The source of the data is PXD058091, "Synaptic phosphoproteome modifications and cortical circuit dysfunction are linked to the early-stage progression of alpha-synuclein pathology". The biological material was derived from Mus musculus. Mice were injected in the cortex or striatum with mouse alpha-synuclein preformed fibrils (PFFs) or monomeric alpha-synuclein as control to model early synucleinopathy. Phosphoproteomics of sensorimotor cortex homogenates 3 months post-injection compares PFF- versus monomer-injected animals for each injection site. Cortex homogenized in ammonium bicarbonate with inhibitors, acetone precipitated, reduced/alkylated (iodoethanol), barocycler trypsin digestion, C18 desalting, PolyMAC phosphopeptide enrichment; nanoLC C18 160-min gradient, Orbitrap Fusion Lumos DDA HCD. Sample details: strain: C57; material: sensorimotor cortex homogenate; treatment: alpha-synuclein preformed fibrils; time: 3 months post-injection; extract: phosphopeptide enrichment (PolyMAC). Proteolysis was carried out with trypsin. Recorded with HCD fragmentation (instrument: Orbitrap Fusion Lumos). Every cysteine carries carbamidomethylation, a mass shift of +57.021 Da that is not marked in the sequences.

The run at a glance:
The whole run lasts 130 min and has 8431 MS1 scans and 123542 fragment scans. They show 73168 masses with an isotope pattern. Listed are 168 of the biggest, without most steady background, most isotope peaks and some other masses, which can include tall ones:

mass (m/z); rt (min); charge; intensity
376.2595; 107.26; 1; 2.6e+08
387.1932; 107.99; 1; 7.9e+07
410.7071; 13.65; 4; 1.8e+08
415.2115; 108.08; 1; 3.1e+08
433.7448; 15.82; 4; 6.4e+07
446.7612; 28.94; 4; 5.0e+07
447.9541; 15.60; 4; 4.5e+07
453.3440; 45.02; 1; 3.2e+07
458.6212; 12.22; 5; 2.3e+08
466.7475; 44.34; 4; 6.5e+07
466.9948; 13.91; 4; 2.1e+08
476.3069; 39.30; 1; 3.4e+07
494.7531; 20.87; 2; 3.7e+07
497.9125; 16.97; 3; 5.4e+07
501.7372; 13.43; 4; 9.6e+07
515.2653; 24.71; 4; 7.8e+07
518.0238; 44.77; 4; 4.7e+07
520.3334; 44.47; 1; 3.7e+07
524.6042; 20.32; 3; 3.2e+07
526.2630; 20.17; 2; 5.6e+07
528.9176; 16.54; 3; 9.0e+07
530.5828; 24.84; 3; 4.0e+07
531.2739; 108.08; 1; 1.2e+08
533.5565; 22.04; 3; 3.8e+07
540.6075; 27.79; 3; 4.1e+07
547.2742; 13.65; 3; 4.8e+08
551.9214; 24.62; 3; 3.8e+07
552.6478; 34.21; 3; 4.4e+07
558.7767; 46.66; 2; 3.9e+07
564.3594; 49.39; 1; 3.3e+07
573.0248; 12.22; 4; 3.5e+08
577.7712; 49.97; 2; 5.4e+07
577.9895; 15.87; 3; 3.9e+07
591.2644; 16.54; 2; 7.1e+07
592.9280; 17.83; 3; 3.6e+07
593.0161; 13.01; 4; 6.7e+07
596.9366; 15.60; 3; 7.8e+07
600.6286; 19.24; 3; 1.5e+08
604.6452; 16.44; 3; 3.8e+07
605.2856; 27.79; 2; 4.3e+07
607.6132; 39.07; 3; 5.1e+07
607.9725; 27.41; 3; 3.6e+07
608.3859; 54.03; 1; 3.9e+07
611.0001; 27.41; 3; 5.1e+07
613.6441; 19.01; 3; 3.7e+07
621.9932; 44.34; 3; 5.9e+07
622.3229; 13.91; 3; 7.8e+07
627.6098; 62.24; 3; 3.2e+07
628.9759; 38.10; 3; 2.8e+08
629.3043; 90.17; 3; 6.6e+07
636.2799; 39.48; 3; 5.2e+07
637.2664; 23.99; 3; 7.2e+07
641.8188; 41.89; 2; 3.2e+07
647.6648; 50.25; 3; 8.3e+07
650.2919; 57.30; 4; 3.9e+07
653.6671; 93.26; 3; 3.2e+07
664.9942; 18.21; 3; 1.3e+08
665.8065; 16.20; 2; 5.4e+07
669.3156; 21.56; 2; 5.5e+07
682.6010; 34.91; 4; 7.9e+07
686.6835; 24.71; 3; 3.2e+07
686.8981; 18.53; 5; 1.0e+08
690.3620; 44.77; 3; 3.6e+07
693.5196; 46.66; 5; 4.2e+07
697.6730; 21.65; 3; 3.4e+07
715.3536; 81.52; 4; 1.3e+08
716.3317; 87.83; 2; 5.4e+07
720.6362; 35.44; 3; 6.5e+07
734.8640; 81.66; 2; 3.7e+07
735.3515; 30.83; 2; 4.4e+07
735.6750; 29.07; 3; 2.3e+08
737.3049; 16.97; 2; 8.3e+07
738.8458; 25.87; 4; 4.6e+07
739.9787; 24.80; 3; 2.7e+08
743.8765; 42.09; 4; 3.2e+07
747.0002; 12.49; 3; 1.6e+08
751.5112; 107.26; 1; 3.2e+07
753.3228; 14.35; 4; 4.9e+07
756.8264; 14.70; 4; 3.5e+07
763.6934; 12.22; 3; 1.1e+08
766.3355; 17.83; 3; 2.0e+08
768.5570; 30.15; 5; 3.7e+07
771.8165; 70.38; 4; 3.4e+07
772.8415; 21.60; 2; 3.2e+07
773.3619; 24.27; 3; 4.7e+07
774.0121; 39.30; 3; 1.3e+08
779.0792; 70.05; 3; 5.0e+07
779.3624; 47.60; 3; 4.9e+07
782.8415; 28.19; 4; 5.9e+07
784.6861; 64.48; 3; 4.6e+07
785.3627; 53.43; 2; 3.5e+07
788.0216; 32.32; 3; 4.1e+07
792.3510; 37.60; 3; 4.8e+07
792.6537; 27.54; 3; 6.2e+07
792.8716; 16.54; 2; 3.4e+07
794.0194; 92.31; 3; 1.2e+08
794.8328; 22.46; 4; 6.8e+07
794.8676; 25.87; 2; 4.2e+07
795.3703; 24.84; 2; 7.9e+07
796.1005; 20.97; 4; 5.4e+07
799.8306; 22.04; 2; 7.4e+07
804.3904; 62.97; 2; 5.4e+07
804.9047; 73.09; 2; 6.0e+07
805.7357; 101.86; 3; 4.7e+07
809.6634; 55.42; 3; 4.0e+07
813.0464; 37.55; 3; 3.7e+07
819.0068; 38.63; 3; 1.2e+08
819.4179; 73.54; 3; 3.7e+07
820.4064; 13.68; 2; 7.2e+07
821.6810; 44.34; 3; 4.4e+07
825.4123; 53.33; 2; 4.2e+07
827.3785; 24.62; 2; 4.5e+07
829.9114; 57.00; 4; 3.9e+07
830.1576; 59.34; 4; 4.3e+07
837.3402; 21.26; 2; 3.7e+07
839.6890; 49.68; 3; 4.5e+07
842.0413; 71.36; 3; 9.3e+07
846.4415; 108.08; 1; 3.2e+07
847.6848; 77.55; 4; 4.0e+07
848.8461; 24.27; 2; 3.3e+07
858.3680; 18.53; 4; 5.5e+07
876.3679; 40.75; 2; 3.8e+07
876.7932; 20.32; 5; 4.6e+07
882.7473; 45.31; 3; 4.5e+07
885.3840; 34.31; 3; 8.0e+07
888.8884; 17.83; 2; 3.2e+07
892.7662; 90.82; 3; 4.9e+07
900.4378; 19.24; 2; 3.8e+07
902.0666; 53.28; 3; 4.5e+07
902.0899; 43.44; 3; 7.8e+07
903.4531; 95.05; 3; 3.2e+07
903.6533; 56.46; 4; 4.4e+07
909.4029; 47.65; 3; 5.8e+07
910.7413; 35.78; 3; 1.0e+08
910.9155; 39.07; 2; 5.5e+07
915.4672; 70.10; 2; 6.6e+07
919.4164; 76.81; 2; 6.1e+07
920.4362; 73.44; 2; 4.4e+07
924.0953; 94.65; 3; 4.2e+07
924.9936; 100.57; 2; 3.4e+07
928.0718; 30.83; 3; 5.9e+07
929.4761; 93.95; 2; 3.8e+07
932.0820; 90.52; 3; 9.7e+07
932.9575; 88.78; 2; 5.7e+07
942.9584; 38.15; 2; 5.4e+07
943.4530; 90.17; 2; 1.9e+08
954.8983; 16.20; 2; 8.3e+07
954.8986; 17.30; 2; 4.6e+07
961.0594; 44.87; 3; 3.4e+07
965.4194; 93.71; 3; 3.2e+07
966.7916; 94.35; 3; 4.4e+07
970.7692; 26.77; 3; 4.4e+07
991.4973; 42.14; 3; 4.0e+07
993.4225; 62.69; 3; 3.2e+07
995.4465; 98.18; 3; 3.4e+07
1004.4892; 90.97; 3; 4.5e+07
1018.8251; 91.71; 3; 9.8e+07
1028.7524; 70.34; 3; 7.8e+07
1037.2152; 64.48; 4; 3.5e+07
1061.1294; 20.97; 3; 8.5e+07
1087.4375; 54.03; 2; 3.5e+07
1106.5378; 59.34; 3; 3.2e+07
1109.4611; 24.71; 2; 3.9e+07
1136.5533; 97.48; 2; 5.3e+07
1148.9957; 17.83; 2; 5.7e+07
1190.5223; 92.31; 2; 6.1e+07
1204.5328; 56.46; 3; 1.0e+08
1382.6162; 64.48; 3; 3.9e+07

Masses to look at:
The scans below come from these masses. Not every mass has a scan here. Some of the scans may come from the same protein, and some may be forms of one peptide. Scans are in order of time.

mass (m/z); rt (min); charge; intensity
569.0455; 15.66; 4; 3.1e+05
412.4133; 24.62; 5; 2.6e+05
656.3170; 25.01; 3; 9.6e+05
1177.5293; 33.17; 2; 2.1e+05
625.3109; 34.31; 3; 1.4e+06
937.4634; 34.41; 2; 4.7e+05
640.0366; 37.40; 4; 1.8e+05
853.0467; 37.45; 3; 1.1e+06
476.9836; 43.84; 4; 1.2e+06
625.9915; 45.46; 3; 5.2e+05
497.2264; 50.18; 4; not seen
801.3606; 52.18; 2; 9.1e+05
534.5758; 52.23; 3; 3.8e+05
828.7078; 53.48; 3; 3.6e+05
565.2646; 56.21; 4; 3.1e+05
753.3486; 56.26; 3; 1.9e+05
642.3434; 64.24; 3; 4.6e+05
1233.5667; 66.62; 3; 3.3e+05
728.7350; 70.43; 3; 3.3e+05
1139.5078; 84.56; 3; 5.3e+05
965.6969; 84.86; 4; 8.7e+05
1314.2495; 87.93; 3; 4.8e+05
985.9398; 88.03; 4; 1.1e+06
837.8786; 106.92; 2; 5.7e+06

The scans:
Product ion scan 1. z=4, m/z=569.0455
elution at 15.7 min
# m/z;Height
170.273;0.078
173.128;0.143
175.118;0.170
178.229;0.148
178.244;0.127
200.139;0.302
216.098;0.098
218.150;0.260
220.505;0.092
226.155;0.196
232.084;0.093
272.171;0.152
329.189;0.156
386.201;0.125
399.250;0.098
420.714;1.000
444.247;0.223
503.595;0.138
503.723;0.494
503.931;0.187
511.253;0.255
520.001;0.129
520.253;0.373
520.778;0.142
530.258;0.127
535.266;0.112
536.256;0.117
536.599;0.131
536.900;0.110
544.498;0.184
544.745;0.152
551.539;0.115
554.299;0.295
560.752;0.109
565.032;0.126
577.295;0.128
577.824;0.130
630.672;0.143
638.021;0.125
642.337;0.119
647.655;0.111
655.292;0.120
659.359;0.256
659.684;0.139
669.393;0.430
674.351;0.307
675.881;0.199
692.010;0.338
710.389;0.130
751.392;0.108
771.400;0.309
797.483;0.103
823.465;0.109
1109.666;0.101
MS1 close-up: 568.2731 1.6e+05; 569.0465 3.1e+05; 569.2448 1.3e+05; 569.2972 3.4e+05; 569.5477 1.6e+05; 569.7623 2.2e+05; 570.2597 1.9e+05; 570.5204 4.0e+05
Call: AKSPM(+15.99)PKS(+79.97)PVEEVKPKPEAK, 0.70; else AKS(+79.97)PM(+15.99)PKSPVEEVKPKPEAK, 0.20
The fragments leave the site open.
Fragment matches, taking the likeliest candidate: y2 at 218.150, y4 at 444.247, y6 at 669.393, y7 at 797.483, y7^2 at 399.250, y10^2 at 577.824, y12^2 at 675.881, y18^3 at 692.010, b2 at 200.139, y13-98^2 at 710.389

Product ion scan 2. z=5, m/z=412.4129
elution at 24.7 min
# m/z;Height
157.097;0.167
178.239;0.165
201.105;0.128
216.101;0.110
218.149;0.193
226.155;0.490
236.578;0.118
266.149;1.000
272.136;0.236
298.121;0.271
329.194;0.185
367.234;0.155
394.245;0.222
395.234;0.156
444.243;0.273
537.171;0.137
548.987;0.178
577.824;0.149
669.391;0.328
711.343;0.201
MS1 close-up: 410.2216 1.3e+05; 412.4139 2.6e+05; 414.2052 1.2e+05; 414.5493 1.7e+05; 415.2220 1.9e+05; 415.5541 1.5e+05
Call: S(+79.97)PMPKSPVEEVKPKPEAK, 0.75; else SPMPKS(+79.97)PVEEVKPKPEAK, 0.15
The fragments leave the site open.
Fragment matches, taking the likeliest candidate: y2 at 218.149, y4 at 444.243, y6 at 669.391, y10^2 at 577.824, b3-98 at 298.121

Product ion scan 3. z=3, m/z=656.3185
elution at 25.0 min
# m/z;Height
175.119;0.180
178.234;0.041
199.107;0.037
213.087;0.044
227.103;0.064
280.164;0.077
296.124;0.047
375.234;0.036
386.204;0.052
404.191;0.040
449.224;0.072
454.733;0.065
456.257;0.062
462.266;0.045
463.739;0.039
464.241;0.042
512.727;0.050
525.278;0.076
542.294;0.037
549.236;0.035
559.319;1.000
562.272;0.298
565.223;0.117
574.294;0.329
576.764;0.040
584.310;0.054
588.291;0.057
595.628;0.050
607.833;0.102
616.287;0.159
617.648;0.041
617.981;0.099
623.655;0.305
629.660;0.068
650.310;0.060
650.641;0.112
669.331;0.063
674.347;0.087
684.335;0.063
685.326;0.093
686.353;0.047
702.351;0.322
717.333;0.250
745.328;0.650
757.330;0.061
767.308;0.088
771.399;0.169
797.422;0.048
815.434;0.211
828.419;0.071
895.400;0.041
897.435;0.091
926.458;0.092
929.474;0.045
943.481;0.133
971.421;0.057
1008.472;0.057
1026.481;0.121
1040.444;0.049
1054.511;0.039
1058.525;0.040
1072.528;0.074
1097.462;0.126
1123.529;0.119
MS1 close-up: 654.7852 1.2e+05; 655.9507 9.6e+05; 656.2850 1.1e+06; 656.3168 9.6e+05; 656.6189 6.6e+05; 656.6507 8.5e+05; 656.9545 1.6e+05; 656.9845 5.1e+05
Call: LSRS(+79.97)NEKEQLQGLNDR, 0.55; else LS(+79.97)RSNEKEQLQGLNDR, 0.45
The fragments leave the site open.
Fragment matches, taking the likeliest candidate: y1 at 175.119, y3 at 404.191, y5 at 574.294, y6 at 702.351, y7 at 815.434, y8 at 943.481, y9 at 1072.528, b6 at 767.308, b7 at 895.400, b8^2 at 512.727, b9^2 at 576.764, y6-18 at 684.335, y6-17 at 685.326, b6-98 at 669.331, b7-98 at 797.422, b8-98 at 926.458, b8-98^2 at 463.739, b9-98 at 1054.511, b10-98^2 at 584.310, b12-17^2 at 717.333, parent-98^3 at 623.655, parent-18^3 at 650.310, parent-17^3 at 650.641, int. KEQ at 386.204, b8-98^2 M+1 at 464.241

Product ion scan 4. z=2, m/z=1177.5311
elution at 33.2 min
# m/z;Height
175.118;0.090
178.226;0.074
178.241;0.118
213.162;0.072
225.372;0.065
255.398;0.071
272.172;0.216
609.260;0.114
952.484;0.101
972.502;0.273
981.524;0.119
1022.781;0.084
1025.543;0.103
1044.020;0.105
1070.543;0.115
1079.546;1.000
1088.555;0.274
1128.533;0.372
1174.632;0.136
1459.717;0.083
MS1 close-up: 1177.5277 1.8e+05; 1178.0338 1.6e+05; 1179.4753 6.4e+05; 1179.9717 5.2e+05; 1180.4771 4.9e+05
Call: LCWQGS(+79.97)PGLESSRRDLCPR, 0.30; else LCWQGSPGLESS(+79.97)RRDLCPR, 0.15; else LCWQGSPGLES(+79.97)SRRDLCPR, 0.15; else something unlisted, 0.40
The fragments leave the site open.
Fragment matches, taking the likeliest candidate: y1 at 175.118, y2 at 272.172, y7 at 972.502, parent-98^2 at 1128.533

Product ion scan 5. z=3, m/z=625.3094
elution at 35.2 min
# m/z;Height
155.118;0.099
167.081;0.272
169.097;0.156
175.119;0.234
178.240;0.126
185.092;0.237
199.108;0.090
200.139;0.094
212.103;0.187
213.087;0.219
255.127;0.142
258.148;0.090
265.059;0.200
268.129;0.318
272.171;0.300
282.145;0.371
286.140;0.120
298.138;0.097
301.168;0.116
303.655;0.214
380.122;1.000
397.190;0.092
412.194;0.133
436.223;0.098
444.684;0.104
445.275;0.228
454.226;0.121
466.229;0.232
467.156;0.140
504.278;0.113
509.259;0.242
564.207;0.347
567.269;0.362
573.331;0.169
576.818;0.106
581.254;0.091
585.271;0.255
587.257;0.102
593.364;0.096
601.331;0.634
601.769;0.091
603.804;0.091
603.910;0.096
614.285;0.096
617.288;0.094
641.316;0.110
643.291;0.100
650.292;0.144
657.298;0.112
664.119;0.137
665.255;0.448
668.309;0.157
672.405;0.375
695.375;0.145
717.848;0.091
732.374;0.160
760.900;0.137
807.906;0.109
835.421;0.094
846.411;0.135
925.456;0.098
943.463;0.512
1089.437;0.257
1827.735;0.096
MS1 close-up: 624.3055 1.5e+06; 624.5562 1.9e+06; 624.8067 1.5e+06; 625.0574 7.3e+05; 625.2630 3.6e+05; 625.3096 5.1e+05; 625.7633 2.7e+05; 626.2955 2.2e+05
Call: ARDS(+79.97)PPPSSNIVQGQIK, 0.85; else something unlisted, 0.15
Fragment matches: y4 at 445.275, y5 at 573.331, y6 at 672.405, b8^2 at 444.684, b10 at 1089.437, b11^2 at 601.769, y11-18^2 at 576.818, b4-98 at 412.194, b5-98^2 at 255.127, b6-98^2 at 303.655

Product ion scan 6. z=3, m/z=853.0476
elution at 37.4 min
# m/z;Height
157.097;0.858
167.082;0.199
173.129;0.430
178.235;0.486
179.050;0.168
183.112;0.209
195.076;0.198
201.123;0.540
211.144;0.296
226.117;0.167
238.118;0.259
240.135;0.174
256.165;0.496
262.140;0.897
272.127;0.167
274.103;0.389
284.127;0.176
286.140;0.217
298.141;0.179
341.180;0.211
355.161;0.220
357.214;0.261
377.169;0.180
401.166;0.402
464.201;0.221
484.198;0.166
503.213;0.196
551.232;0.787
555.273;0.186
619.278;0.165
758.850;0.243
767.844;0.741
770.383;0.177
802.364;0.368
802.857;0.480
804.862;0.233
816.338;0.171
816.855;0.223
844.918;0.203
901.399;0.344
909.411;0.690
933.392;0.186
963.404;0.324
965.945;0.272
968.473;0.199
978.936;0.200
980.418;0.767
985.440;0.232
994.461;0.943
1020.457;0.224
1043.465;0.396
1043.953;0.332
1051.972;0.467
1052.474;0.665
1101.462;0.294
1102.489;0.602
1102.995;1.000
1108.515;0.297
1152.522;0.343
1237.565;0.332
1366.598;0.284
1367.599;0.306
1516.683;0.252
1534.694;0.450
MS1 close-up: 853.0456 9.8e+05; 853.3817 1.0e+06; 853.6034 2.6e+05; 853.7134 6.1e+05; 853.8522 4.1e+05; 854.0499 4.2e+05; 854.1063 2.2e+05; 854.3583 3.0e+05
Call: GVVTN(+0.98)GLDVS(+79.97)PAEEKKGEDSSDDK, 0.90
Fragment matches: y2 at 262.140, y3 at 377.169, y4 at 464.201, y5 at 551.232, y9 at 980.418, y10 at 1108.515, y11 at 1237.565, y11^2 at 619.278, y12 at 1366.598, y14 at 1534.694, y14^2 at 767.844, y19^2 at 1043.465, b2 at 157.097, b3 at 256.165, b4 at 357.214, y9-17 at 963.404, y14-18 at 1516.683, y14-18^2 at 758.850, y15-98^2 at 802.364, y17-98^2 at 909.411, y18-98^2 at 965.945, y19-98^2 at 994.461, y20-98^2 at 1051.972, b11-18 at 1102.489, int. VT-28 at 173.129, int. VT-18 at 183.112, int. VT at 201.123, int. TN(+0.98)G at 274.103, int. N(+0.98)GL at 286.140, int. PAE at 298.141, int. N(+0.98)GLD at 401.166, y20-98^2 M+1 at 1052.474, y12 M+1 at 1367.599

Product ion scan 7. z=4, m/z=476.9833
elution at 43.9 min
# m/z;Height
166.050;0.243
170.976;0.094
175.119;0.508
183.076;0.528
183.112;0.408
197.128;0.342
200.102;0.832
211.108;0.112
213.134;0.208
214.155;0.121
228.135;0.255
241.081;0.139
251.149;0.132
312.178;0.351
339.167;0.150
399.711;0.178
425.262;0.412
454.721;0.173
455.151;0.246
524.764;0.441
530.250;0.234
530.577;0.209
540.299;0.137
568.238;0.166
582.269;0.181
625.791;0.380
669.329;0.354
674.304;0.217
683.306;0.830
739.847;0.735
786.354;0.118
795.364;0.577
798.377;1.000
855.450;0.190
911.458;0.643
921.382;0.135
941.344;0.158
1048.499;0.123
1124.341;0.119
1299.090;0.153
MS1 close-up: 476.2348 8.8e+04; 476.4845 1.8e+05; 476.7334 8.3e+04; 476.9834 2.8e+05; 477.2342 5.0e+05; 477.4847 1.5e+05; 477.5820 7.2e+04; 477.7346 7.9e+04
Call: AQVQLDSDHLEEDIHR, 0.99
Fragment matches: y1 at 175.119, y2 at 312.178, y3 at 425.262, y3^2 at 213.134, y5 at 669.329, y6 at 798.377, y7 at 911.458, y8 at 1048.499, y8^2 at 524.764, y9^2 at 582.269, y10^2 at 625.791, y12^2 at 739.847, b2 at 200.102, b12^2 at 683.306, y13-17^2 at 795.364, b2-17 at 183.076, b12-18^2 at 674.304, int. QV at 228.135, int. HL at 251.149, int. DSDH at 455.151

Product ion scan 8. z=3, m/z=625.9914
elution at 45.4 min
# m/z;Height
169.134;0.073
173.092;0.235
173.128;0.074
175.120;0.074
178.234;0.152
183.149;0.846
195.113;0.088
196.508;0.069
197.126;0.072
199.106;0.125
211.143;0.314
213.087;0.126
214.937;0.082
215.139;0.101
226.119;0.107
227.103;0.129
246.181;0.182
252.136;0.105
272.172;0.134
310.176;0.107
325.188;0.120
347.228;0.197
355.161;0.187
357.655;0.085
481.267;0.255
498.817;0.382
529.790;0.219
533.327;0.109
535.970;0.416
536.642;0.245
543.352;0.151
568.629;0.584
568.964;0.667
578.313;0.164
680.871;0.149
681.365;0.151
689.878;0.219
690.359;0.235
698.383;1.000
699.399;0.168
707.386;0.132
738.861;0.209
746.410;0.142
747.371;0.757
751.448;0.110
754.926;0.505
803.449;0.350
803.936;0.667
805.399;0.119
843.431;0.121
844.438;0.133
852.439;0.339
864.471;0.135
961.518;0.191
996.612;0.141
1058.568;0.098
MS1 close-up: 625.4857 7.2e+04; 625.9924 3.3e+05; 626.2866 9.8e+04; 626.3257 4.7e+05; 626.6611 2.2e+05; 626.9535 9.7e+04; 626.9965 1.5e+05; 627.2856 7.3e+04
Call: ATPLNSES(+79.97)PVRTPVTVK, 0.95; else ATPLNS(+79.97)ESPVRTPVTVK, 0.05
The fragments leave the site open.
Fragment matches, taking the likeliest candidate: y2 at 246.181, y3 at 347.228, y5 at 543.352, y9 at 996.612, y9^2 at 498.817, y12^2 at 690.359, y13^2 at 747.371, y15^2 at 852.439, y15^3 at 568.629, b2 at 173.092, y4-17^2 at 215.139, y10-98^2 at 533.327, y13-98^2 at 698.383, y13-17^2 at 738.861, y14-98^2 at 754.926, y15-98^2 at 803.449, y15-18^2 at 843.431, b3-18 at 252.136, int. PLN at 325.188, y15^3 M+1 at 568.964

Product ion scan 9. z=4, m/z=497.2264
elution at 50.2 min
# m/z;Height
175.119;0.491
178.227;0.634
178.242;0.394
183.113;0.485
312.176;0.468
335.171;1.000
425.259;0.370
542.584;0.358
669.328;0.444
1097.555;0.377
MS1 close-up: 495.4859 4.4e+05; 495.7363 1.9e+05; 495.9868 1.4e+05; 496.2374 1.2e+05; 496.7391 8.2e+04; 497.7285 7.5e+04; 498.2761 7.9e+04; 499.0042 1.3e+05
Call: AQVQLDS(+79.97)DHLEEDIHR with an M+1 precursor, 0.80; else something unlisted, 0.20
Fragment matches: y1 at 175.119, y2 at 312.176, y3 at 425.259, y5 at 669.328, y5^2 at 335.171

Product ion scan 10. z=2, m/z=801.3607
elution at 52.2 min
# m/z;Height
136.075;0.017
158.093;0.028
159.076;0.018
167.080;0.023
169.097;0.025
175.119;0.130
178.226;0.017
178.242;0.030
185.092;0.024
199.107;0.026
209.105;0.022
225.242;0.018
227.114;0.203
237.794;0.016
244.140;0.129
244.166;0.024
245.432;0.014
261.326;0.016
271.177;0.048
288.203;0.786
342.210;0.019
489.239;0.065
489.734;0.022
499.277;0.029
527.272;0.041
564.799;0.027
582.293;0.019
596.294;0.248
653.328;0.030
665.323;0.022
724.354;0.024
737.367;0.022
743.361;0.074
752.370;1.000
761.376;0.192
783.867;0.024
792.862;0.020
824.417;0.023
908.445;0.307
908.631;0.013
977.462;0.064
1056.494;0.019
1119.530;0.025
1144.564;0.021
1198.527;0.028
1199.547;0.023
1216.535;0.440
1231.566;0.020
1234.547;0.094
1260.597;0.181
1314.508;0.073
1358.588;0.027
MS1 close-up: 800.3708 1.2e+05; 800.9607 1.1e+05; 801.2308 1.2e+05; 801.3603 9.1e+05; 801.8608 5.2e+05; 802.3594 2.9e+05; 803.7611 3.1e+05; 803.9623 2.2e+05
Call: SRPWS(+79.97)PSASYDLR, 0.99
Fragment matches: y1 at 175.119, y2 at 288.203, y5 at 653.328, y6 at 724.354, y8 at 908.445, y11 at 1358.588, b2 at 244.140, b4 at 527.272, b11 at 1314.508, y1-17 at 158.093, y2-17 at 271.177, y9-98 at 977.462, y9-98^2 at 489.239, y11-98 at 1260.597, b2-17 at 227.114, b5-98 at 596.294, b11-98 at 1216.535, a4 at 499.277, parent-98^2 at 752.370, int. SA at 159.076, int. PS-18 at 167.080, int. PS at 185.092, imm(Y) at 136.075

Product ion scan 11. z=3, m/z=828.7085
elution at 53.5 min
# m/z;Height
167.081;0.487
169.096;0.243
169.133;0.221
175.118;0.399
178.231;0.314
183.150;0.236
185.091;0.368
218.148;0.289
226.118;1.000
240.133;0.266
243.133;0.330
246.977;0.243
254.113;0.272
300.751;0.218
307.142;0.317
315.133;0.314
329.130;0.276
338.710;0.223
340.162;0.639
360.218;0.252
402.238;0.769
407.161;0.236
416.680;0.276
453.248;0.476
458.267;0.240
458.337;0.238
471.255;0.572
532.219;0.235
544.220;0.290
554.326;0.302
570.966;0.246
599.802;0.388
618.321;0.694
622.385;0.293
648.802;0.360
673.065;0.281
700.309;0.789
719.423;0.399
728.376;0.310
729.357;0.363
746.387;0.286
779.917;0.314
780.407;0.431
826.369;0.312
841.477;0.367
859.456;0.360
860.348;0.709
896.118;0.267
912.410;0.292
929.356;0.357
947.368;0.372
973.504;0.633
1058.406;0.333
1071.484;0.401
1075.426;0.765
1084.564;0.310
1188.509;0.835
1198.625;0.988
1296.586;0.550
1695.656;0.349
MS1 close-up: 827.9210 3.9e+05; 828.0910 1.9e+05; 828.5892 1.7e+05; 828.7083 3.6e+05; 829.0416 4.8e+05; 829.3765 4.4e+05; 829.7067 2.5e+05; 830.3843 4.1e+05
Call: KENCPACSQLPQNIQFS(+79.97)PSAK, 0.98
Fragment matches: y2 at 218.148, y4 at 402.238, y9 at 1071.484, y11 at 1296.586, y11^2 at 648.802, b4 at 532.219, b6 at 700.309, b7 at 860.348, b8 at 947.368, b9 at 1075.426, b10 at 1188.509, y5-98 at 471.255, y6-98 at 618.321, y7-98 at 746.387, y8-98 at 859.456, y9-98 at 973.504, y11-98 at 1198.625, b2-18 at 240.133, b8-18 at 929.356, b9-17 at 1058.406, int. PS-18 at 167.081, int. PA at 169.096, int. PS at 185.091, int. PQ at 226.118, int. PQN at 340.162, int. LPQN at 453.248, int. PACSQ at 544.220

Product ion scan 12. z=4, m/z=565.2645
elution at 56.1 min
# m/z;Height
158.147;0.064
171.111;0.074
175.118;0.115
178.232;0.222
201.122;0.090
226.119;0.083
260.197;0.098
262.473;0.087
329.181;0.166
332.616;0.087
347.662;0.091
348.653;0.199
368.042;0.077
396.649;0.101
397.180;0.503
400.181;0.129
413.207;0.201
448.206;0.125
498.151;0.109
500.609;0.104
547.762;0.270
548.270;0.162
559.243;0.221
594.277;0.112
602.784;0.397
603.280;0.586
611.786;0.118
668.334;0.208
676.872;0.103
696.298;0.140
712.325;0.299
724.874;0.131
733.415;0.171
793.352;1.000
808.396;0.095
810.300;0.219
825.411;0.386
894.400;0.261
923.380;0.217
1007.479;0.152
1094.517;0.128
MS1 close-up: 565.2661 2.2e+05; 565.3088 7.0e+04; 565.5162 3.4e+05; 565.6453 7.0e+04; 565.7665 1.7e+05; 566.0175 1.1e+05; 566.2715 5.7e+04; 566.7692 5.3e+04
Call: SKS(+79.97)DPSQLIQSLTPHSCHR, 0.50; else S(+79.97)KSDPSQLIQSLTPHSCHR, 0.45
The fragments leave the site open.
Fragment matches, taking the likeliest candidate: y1 at 175.118, y4 at 559.243, y5 at 696.298, y5^2 at 348.653, y6 at 793.352, y6^2 at 397.180, y7 at 894.400, y8 at 1007.479, y9 at 1094.517, y9^2 at 547.762, y10^2 at 611.786, y11^2 at 668.334, y12^2 at 724.874, b4 at 498.151, b7 at 810.300, b8 at 923.380, y10-18^2 at 602.784, y10-17^2 at 603.280, b4-98 at 400.181, b6-18^2 at 332.616, b7-98 at 712.325, b7-18^2 at 396.649, b8-98 at 825.411, b8-98^2 at 413.207, int. SL at 201.122, int. SQL at 329.181

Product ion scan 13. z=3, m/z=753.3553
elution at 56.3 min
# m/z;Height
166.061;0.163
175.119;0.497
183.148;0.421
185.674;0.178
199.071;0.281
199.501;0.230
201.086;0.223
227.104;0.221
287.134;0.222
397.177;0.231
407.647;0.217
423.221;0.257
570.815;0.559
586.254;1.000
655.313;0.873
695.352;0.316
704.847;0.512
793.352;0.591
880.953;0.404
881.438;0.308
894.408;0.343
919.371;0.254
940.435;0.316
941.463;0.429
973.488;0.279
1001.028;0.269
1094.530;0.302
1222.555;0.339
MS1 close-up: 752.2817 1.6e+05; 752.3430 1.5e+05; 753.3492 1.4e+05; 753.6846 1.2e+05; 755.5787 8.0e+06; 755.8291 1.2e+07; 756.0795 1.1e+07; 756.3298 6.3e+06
Call: S(+79.97)KSDPSQLIQSLTPHSCHR, 0.60; else SKS(+79.97)DPSQLIQSLTPHSCHR, 0.25
The fragments leave the site open.
Fragment matches, taking the likeliest candidate: y1 at 175.119, y6 at 793.352, y6^2 at 397.177, y7 at 894.408, y9 at 1094.530, y10 at 1222.555, y15^2 at 880.953

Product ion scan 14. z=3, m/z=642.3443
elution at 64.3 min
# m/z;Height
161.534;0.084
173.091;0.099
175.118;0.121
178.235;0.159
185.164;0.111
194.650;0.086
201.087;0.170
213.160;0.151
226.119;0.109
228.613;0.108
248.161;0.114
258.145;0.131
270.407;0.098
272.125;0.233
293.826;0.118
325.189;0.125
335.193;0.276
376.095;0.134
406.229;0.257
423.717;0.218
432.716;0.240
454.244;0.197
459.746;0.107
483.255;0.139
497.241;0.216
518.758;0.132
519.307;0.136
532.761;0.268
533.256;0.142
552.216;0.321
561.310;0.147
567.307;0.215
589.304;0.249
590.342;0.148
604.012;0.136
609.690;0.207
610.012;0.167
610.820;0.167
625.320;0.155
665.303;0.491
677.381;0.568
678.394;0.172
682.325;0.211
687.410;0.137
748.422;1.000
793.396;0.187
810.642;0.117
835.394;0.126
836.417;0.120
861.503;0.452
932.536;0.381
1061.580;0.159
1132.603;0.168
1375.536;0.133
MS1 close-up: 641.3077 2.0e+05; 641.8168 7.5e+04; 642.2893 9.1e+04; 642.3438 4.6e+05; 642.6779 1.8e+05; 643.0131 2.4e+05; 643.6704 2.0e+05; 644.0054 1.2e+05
Call: IRS(+79.97)DLKAEALASAIASTK, 0.99
Fragment matches: y2 at 248.161, y3 at 335.193, y4 at 406.229, y5 at 519.307, y6 at 590.342, y7 at 677.381, y8 at 748.422, y9 at 861.503, y10 at 932.536, y11 at 1061.580, y12 at 1132.603, y14^2 at 687.410, b4 at 552.216, b5 at 665.303, b6 at 793.396, b7^2 at 432.716, b8^2 at 497.241, b9^2 at 532.761, b10^2 at 589.304, y14-18^2 at 678.394, b4-98 at 454.244, b7-18^2 at 423.717, parent-98^3 at 609.690, int. AE-28 at 173.091, int. AE at 201.087, int. AEA at 272.125

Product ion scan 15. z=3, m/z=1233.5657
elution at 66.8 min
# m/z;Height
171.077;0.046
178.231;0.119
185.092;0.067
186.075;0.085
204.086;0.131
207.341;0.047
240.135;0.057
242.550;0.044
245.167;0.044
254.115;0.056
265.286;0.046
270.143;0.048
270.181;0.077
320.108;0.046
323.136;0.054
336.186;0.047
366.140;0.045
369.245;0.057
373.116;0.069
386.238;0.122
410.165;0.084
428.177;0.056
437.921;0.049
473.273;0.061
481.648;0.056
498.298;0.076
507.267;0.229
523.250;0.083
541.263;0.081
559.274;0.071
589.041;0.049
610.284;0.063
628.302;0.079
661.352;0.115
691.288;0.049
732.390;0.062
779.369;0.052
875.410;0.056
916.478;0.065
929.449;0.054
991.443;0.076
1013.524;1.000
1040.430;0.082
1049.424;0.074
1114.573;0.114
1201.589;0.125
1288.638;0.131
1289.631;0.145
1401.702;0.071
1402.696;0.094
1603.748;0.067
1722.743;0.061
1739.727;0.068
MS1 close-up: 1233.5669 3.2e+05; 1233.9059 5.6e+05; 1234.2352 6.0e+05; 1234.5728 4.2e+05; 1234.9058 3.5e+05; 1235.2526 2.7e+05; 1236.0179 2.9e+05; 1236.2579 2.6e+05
Call: VGIVEPSS(+79.97)ATSGDSDDAAPSSSSILSSTPPSASTSPAAK, 0.10; else VGIVEPS(+79.97)SATSGDSDDAAPSSSSILSSTPPSASTSPAAK, 0.10; else VGIVEPSSATS(+79.97)GDSDDAAPSSSSILSSTPPSASTSPAAK, 0.10; else VGIVEPSSATSGDS(+79.97)DDAAPSSSSILSSTPPSASTSPAAK, 0.10; else something unlisted, 0.60
The fragments leave the site open.
Fragment matches, taking the likeliest candidate: y4 at 386.238, y5 at 473.273, y7 at 661.352, y8 at 732.390, y10 at 916.478, y11 at 1013.524, y11^2 at 507.267, y12 at 1114.573, y13 at 1201.589, y14 at 1288.638, y15 at 1401.702, b3 at 270.181, b4 at 369.245, b5 at 498.298, b18 at 1739.727, int. PS at 185.092, int. AAP at 240.135, int. PPSAST at 541.263, int. PSSSSI at 559.274, y14 M+1 at 1289.631, y15 M+1 at 1402.696

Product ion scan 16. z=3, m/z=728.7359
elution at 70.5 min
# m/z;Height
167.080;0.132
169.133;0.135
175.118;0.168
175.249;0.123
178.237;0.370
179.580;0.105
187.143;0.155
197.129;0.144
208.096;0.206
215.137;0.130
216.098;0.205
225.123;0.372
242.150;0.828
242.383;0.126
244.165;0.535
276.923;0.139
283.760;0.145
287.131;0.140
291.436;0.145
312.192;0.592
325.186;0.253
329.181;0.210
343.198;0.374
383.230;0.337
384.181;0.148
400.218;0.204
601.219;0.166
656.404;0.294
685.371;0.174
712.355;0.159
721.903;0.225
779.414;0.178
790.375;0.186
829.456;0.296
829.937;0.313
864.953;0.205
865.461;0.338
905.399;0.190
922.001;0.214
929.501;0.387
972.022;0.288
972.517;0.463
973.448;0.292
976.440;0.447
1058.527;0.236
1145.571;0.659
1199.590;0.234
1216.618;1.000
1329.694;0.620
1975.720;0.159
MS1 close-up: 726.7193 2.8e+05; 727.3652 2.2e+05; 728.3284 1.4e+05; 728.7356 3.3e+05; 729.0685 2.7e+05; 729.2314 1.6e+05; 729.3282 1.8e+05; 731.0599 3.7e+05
Call: LQTLATNLLASEASDKGNLPK, 0.99
Fragment matches: y2 at 244.165, y6 at 656.404, y9 at 929.501, y10 at 1058.527, y11 at 1145.571, y12 at 1216.618, y13 at 1329.694, y14^2 at 721.903, y16^2 at 829.456, y17^2 at 864.953, y19^2 at 972.022, b2 at 242.150, b3 at 343.198, y12-17 at 1199.590, b2-17 at 225.123, b3-18 at 325.186, int. TL-28 at 187.143, int. TL-18 at 197.129, int. TL at 215.137, int. TN at 216.098, int. TNL at 329.181, int. LATN at 400.218, y17^2 M+1 at 865.461, y19^2 M+1 at 972.517

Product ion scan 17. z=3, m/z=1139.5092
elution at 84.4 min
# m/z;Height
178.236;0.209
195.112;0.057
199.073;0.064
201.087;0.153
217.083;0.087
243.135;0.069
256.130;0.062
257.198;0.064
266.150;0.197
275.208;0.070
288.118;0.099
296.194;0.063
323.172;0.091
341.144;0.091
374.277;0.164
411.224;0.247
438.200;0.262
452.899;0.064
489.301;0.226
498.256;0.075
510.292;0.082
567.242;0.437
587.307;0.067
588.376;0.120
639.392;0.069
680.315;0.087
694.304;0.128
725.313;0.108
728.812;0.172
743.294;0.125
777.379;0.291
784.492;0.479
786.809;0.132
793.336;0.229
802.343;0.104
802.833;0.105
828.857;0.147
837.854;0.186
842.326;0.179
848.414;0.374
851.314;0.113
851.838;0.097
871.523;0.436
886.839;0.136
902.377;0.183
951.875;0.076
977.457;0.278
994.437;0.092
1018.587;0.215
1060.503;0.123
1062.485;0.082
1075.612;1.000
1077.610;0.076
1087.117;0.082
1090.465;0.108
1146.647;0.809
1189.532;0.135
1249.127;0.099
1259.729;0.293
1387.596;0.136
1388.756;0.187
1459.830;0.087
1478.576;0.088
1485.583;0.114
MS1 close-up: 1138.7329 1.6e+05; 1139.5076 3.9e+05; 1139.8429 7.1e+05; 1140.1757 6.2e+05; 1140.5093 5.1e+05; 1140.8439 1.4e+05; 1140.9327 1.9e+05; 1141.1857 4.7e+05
Call: SAPPAGDEPLAETES(+79.97)ES(+79.97)EAELAGFSPVVDVKK, 0.75; else SAPPAGDEPLAET(+79.97)ES(+79.97)ESEAELAGFSPVVDVKK, 0.05; else SAPPAGDEPLAET(+79.97)ESES(+79.97)EAELAGFSPVVDVKK, 0.05
The fragments leave the site open.
Fragment matches, taking the likeliest candidate: y2 at 275.208, y3 at 374.277, y4 at 489.301, y5 at 588.376, y7 at 784.492, y8 at 871.523, y9 at 1018.587, y10 at 1075.612, y11 at 1146.647, y12 at 1259.729, y13 at 1388.756, y14 at 1459.830, b3 at 256.130, b8 at 725.313, y2-18 at 257.198, y18-98^2 at 977.457, int. PP at 195.112, int. AE at 201.087, int. EL at 243.135, int. APP at 266.150, int. PVV at 296.194, int. PPAG at 323.172, int. PAGD at 341.144, int. EPLA at 411.224, int. PPAGD at 438.200, int. PVVDV at 510.292, int. PPAGDE at 567.242

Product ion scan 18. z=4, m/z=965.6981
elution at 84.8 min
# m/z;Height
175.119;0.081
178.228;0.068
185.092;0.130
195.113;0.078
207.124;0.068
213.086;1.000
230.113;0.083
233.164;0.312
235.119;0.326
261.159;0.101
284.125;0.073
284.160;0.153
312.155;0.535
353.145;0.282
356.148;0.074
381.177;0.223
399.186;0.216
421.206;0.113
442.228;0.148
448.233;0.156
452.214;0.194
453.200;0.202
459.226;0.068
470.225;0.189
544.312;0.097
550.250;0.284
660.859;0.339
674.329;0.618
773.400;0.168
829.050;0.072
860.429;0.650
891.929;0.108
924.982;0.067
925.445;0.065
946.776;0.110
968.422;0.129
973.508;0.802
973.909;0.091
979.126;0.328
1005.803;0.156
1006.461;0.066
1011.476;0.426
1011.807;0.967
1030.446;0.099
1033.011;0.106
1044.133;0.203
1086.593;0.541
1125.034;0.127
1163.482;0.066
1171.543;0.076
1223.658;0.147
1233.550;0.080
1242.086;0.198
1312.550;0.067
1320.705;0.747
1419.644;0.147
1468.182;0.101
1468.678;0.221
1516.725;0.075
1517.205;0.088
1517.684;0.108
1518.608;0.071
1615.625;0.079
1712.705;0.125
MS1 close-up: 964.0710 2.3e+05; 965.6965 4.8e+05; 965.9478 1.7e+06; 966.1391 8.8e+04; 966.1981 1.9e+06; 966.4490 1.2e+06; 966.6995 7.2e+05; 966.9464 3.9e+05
Call: FLPDVSAPPPEEPHS(+79.97)DSEGAGSGAQPHLLSVPELCR, 0.75; else FLPDVSAPPPEEPHSDS(+79.97)EGAGSGAQPHLLSVPELCR, 0.10; else something unlisted, 0.15
The fragments leave the site open.
Fragment matches, taking the likeliest candidate: y1 at 175.119, y3 at 448.233, y5 at 674.329, y6 at 773.400, y7 at 860.429, y8 at 973.508, y9 at 1086.593, y10 at 1223.658, y11 at 1320.705, y11^2 at 660.859, y18^2 at 924.982, y20^2 at 1033.011, y29^3 at 1044.133, b2 at 261.159, y22-98^2 at 1125.034, y23-18^2 at 1233.550, y24-98^2 at 1242.086, y27-98^2 at 1419.644, y28-98^2 at 1468.182, y29-98^2 at 1516.725, a2 at 233.164, int. PD-28 at 185.092, int. PP at 195.113, int. PH-28 at 207.124, int. PD at 213.086, int. PH at 235.119, int. SVP at 284.160, int. PDV at 312.155, int. PEE at 356.148, int. PDVS at 399.186, int. PPPE at 421.206, int. PPEE at 453.200, int. PDVSA at 470.225, int. PPPEE at 550.250, y28-98^2 M+1 at 1468.678

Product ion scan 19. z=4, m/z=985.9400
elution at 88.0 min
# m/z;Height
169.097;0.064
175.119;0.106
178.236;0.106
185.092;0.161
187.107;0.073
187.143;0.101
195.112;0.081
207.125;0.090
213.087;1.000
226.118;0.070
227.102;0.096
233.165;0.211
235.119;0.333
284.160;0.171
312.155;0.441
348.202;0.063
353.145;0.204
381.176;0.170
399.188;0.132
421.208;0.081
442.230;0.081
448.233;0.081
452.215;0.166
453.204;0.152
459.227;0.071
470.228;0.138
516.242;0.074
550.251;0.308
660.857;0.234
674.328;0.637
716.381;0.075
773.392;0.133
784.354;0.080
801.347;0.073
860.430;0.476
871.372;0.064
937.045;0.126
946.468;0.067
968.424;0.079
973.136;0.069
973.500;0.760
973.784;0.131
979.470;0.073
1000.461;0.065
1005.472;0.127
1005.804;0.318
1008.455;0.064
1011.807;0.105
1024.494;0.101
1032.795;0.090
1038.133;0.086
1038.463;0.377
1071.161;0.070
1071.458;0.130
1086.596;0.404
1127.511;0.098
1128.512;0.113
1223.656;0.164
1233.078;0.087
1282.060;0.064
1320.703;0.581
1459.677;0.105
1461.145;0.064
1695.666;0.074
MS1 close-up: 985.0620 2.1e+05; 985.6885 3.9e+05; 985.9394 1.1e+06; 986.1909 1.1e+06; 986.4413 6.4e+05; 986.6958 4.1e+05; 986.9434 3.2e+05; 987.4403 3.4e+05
Call: FLPDVS(+79.97)APPPEEPHSDS(+79.97)EGAGSGAQPHLLSVPELCR with an M+1 precursor, 0.25; else FLPDVS(+79.97)APPPEEPHS(+79.97)DSEGAGSGAQPHLLSVPELCR with an M+1 precursor, 0.20; else FLPDVS(+79.97)APPPEEPHSDSEGAGS(+79.97)GAQPHLLSVPELCR with an M+1 precursor, 0.15; else FLPDVSAPPPEEPHS(+79.97)DS(+79.97)EGAGSGAQPHLLSVPELCR with an M+1 precursor, 0.10; else something unlisted, 0.30
The fragments leave the site open.
Fragment matches, taking the likeliest candidate: y1 at 175.119, y3 at 448.233, y5 at 674.328, y6 at 773.392, y7 at 860.430, y9 at 1086.596, y10 at 1223.656, y11 at 1320.703, y11^2 at 660.857, y24-18^2 at 1282.060, a2 at 233.165, int. SVP at 284.160, int. PDV at 312.155, int. PHL at 348.202, int. PPPE at 421.208, int. PPPEE at 550.251

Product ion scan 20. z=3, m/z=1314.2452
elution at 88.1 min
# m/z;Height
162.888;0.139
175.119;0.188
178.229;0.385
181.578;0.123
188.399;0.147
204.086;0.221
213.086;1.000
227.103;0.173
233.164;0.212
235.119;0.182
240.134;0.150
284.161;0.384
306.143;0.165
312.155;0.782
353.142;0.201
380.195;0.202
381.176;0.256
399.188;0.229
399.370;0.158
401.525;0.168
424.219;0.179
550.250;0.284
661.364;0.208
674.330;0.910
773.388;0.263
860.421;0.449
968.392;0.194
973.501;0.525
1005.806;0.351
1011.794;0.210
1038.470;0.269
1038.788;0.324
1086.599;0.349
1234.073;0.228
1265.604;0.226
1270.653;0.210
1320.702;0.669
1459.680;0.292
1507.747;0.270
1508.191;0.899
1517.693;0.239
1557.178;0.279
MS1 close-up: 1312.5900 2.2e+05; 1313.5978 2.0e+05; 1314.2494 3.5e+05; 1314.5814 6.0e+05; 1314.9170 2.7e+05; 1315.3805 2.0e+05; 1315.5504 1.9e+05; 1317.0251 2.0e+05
Call: FLPDVS(+79.97)APPPEEPHSDS(+79.97)EGAGSGAQPHLLSVPELCR with an M+1 precursor, 0.10; else FLPDVS(+79.97)APPPEEPHS(+79.97)DSEGAGSGAQPHLLSVPELCR with an M+1 precursor, 0.10; else FLPDVS(+79.97)APPPEEPHSDSEGAGS(+79.97)GAQPHLLSVPELCR with an M+1 precursor, 0.10; else FLPDVSAPPPEEPHS(+79.97)DS(+79.97)EGAGSGAQPHLLSVPELCR with an M+1 precursor, 0.05; else something unlisted, 0.65
The fragments leave the site open.
Fragment matches, taking the likeliest candidate: y1 at 175.119, y5 at 674.330, y6 at 773.388, y7 at 860.421, y8 at 973.501, y9 at 1086.599, y11 at 1320.702, y28-18^2 at 1508.191, y29-17^2 at 1557.178, a2 at 233.164, int. SVP at 284.161, int. PDV at 312.155, int. PPPEE at 550.250

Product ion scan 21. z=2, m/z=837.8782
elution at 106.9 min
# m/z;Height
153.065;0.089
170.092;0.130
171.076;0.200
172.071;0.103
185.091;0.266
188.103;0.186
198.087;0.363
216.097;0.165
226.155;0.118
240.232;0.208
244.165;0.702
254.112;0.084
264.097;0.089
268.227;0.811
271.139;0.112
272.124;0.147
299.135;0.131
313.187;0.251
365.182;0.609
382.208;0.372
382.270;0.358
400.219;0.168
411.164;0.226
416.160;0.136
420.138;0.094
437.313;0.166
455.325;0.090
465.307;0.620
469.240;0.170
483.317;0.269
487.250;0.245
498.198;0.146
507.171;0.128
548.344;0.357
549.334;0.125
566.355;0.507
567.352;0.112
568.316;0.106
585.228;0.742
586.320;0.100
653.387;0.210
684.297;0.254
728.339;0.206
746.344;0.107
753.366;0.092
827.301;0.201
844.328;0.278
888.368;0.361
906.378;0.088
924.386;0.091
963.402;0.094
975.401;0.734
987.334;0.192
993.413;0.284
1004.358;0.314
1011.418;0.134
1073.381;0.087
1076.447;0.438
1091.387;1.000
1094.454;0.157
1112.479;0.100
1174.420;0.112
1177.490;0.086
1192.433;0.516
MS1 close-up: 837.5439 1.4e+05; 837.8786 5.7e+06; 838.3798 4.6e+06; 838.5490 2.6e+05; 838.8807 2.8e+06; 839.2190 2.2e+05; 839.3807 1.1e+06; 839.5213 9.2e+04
Call: no peptide assigned

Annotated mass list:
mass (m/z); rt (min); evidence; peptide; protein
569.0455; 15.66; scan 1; AKSPM(+15.99)PKS(+79.97)PVEEVKPKPEAK (site uncertain); Nefm
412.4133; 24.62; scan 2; S(+79.97)PMPKSPVEEVKPKPEAK (site uncertain); Nefm
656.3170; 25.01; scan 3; LSRS(+79.97)NEKEQLQGLNDR (site uncertain); Nefm
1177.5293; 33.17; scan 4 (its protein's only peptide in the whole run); LCWQGS(+79.97)PGLESSRRDLCPR (only a guess); Uncharacterized protein (Q3UDW9), if the peptide is right (rests on one peptide)
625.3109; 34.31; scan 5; ARDS(+79.97)PPPSSNIVQGQIK; Wdr7
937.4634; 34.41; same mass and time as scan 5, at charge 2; ARDS(+79.97)PPPSSNIVQGQIK; Wdr7
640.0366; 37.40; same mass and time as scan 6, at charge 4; GVVTN(+0.98)GLDVS(+79.97)PAEEKKGEDSSDDK; Nefm
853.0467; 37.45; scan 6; GVVTN(+0.98)GLDVS(+79.97)PAEEKKGEDSSDDK; Nefm
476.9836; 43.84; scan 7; AQVQLDSDHLEEDIHR; Nefm
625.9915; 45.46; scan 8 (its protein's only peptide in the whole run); ATPLNSES(+79.97)PVRTPVTVK (site uncertain); C2cd2 (rests on one peptide)
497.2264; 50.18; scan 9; AQVQLDS(+79.97)DHLEEDIHR with an M+1 precursor (uncertain); Nefm, if the peptide is right
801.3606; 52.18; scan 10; SRPWS(+79.97)PSASYDLR; Slc4a3
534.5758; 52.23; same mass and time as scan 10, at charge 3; SRPWS(+79.97)PSASYDLR; Slc4a3
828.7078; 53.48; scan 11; KENCPACSQLPQNIQFS(+79.97)PSAK; Uba3
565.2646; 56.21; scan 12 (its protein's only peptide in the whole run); SKS(+79.97)DPSQLIQSLTPHSCHR (site uncertain); Tnfaip3 (rests on one peptide)
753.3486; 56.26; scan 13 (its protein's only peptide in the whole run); S(+79.97)KSDPSQLIQSLTPHSCHR (site uncertain); Tnfaip3 (rests on one peptide)
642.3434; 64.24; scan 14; IRS(+79.97)DLKAEALASAIASTK; Armc1
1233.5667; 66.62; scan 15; VGIVEPSS(+79.97)ATSGDSDDAAPSSSSILSSTPPSASTSPAAK (only a guess); Pacs2, if the peptide is right
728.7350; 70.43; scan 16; LQTLATNLLASEASDKGNLPK; Wdr7
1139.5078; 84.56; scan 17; SAPPAGDEPLAETES(+79.97)ES(+79.97)EAELAGFSPVVDVKK (site uncertain); Retreg2
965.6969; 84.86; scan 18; FLPDVSAPPPEEPHS(+79.97)DSEGAGSGAQPHLLSVPELCR (site uncertain); Retreg2
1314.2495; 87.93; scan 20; FLPDVS(+79.97)APPPEEPHSDS(+79.97)EGAGSGAQPHLLSVPELCR with an M+1 precursor (only a guess); Retreg2, if the peptide is right
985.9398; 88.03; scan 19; FLPDVS(+79.97)APPPEEPHSDS(+79.97)EGAGSGAQPHLLSVPELCR with an M+1 precursor (only a guess); Retreg2, if the peptide is right
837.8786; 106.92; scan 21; unknown; -

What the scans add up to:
- Scans 1, 2, 3, 6 and 7: 5 peptides of Neurofilament medium polypeptide (Nefm, P08553). These scans cover residues 94-109, 167-182, 603-622 and 760-783 of its 848 residues. Scan 9 may belong here too.
- Scans 5 and 16: 2 peptides of WD repeat-containing protein 7 (Wdr7, Q920I9). These scans cover residues 648-668 and 932-948 of its 1489 residues.
- Scans 17 and 18: 2 peptides of Reticulophagy regulator 2 (Retreg2, Q6NS82). These scans cover residues 119-154 and 262-293 of its 541 residues. Scans 19 and 20 may belong here too.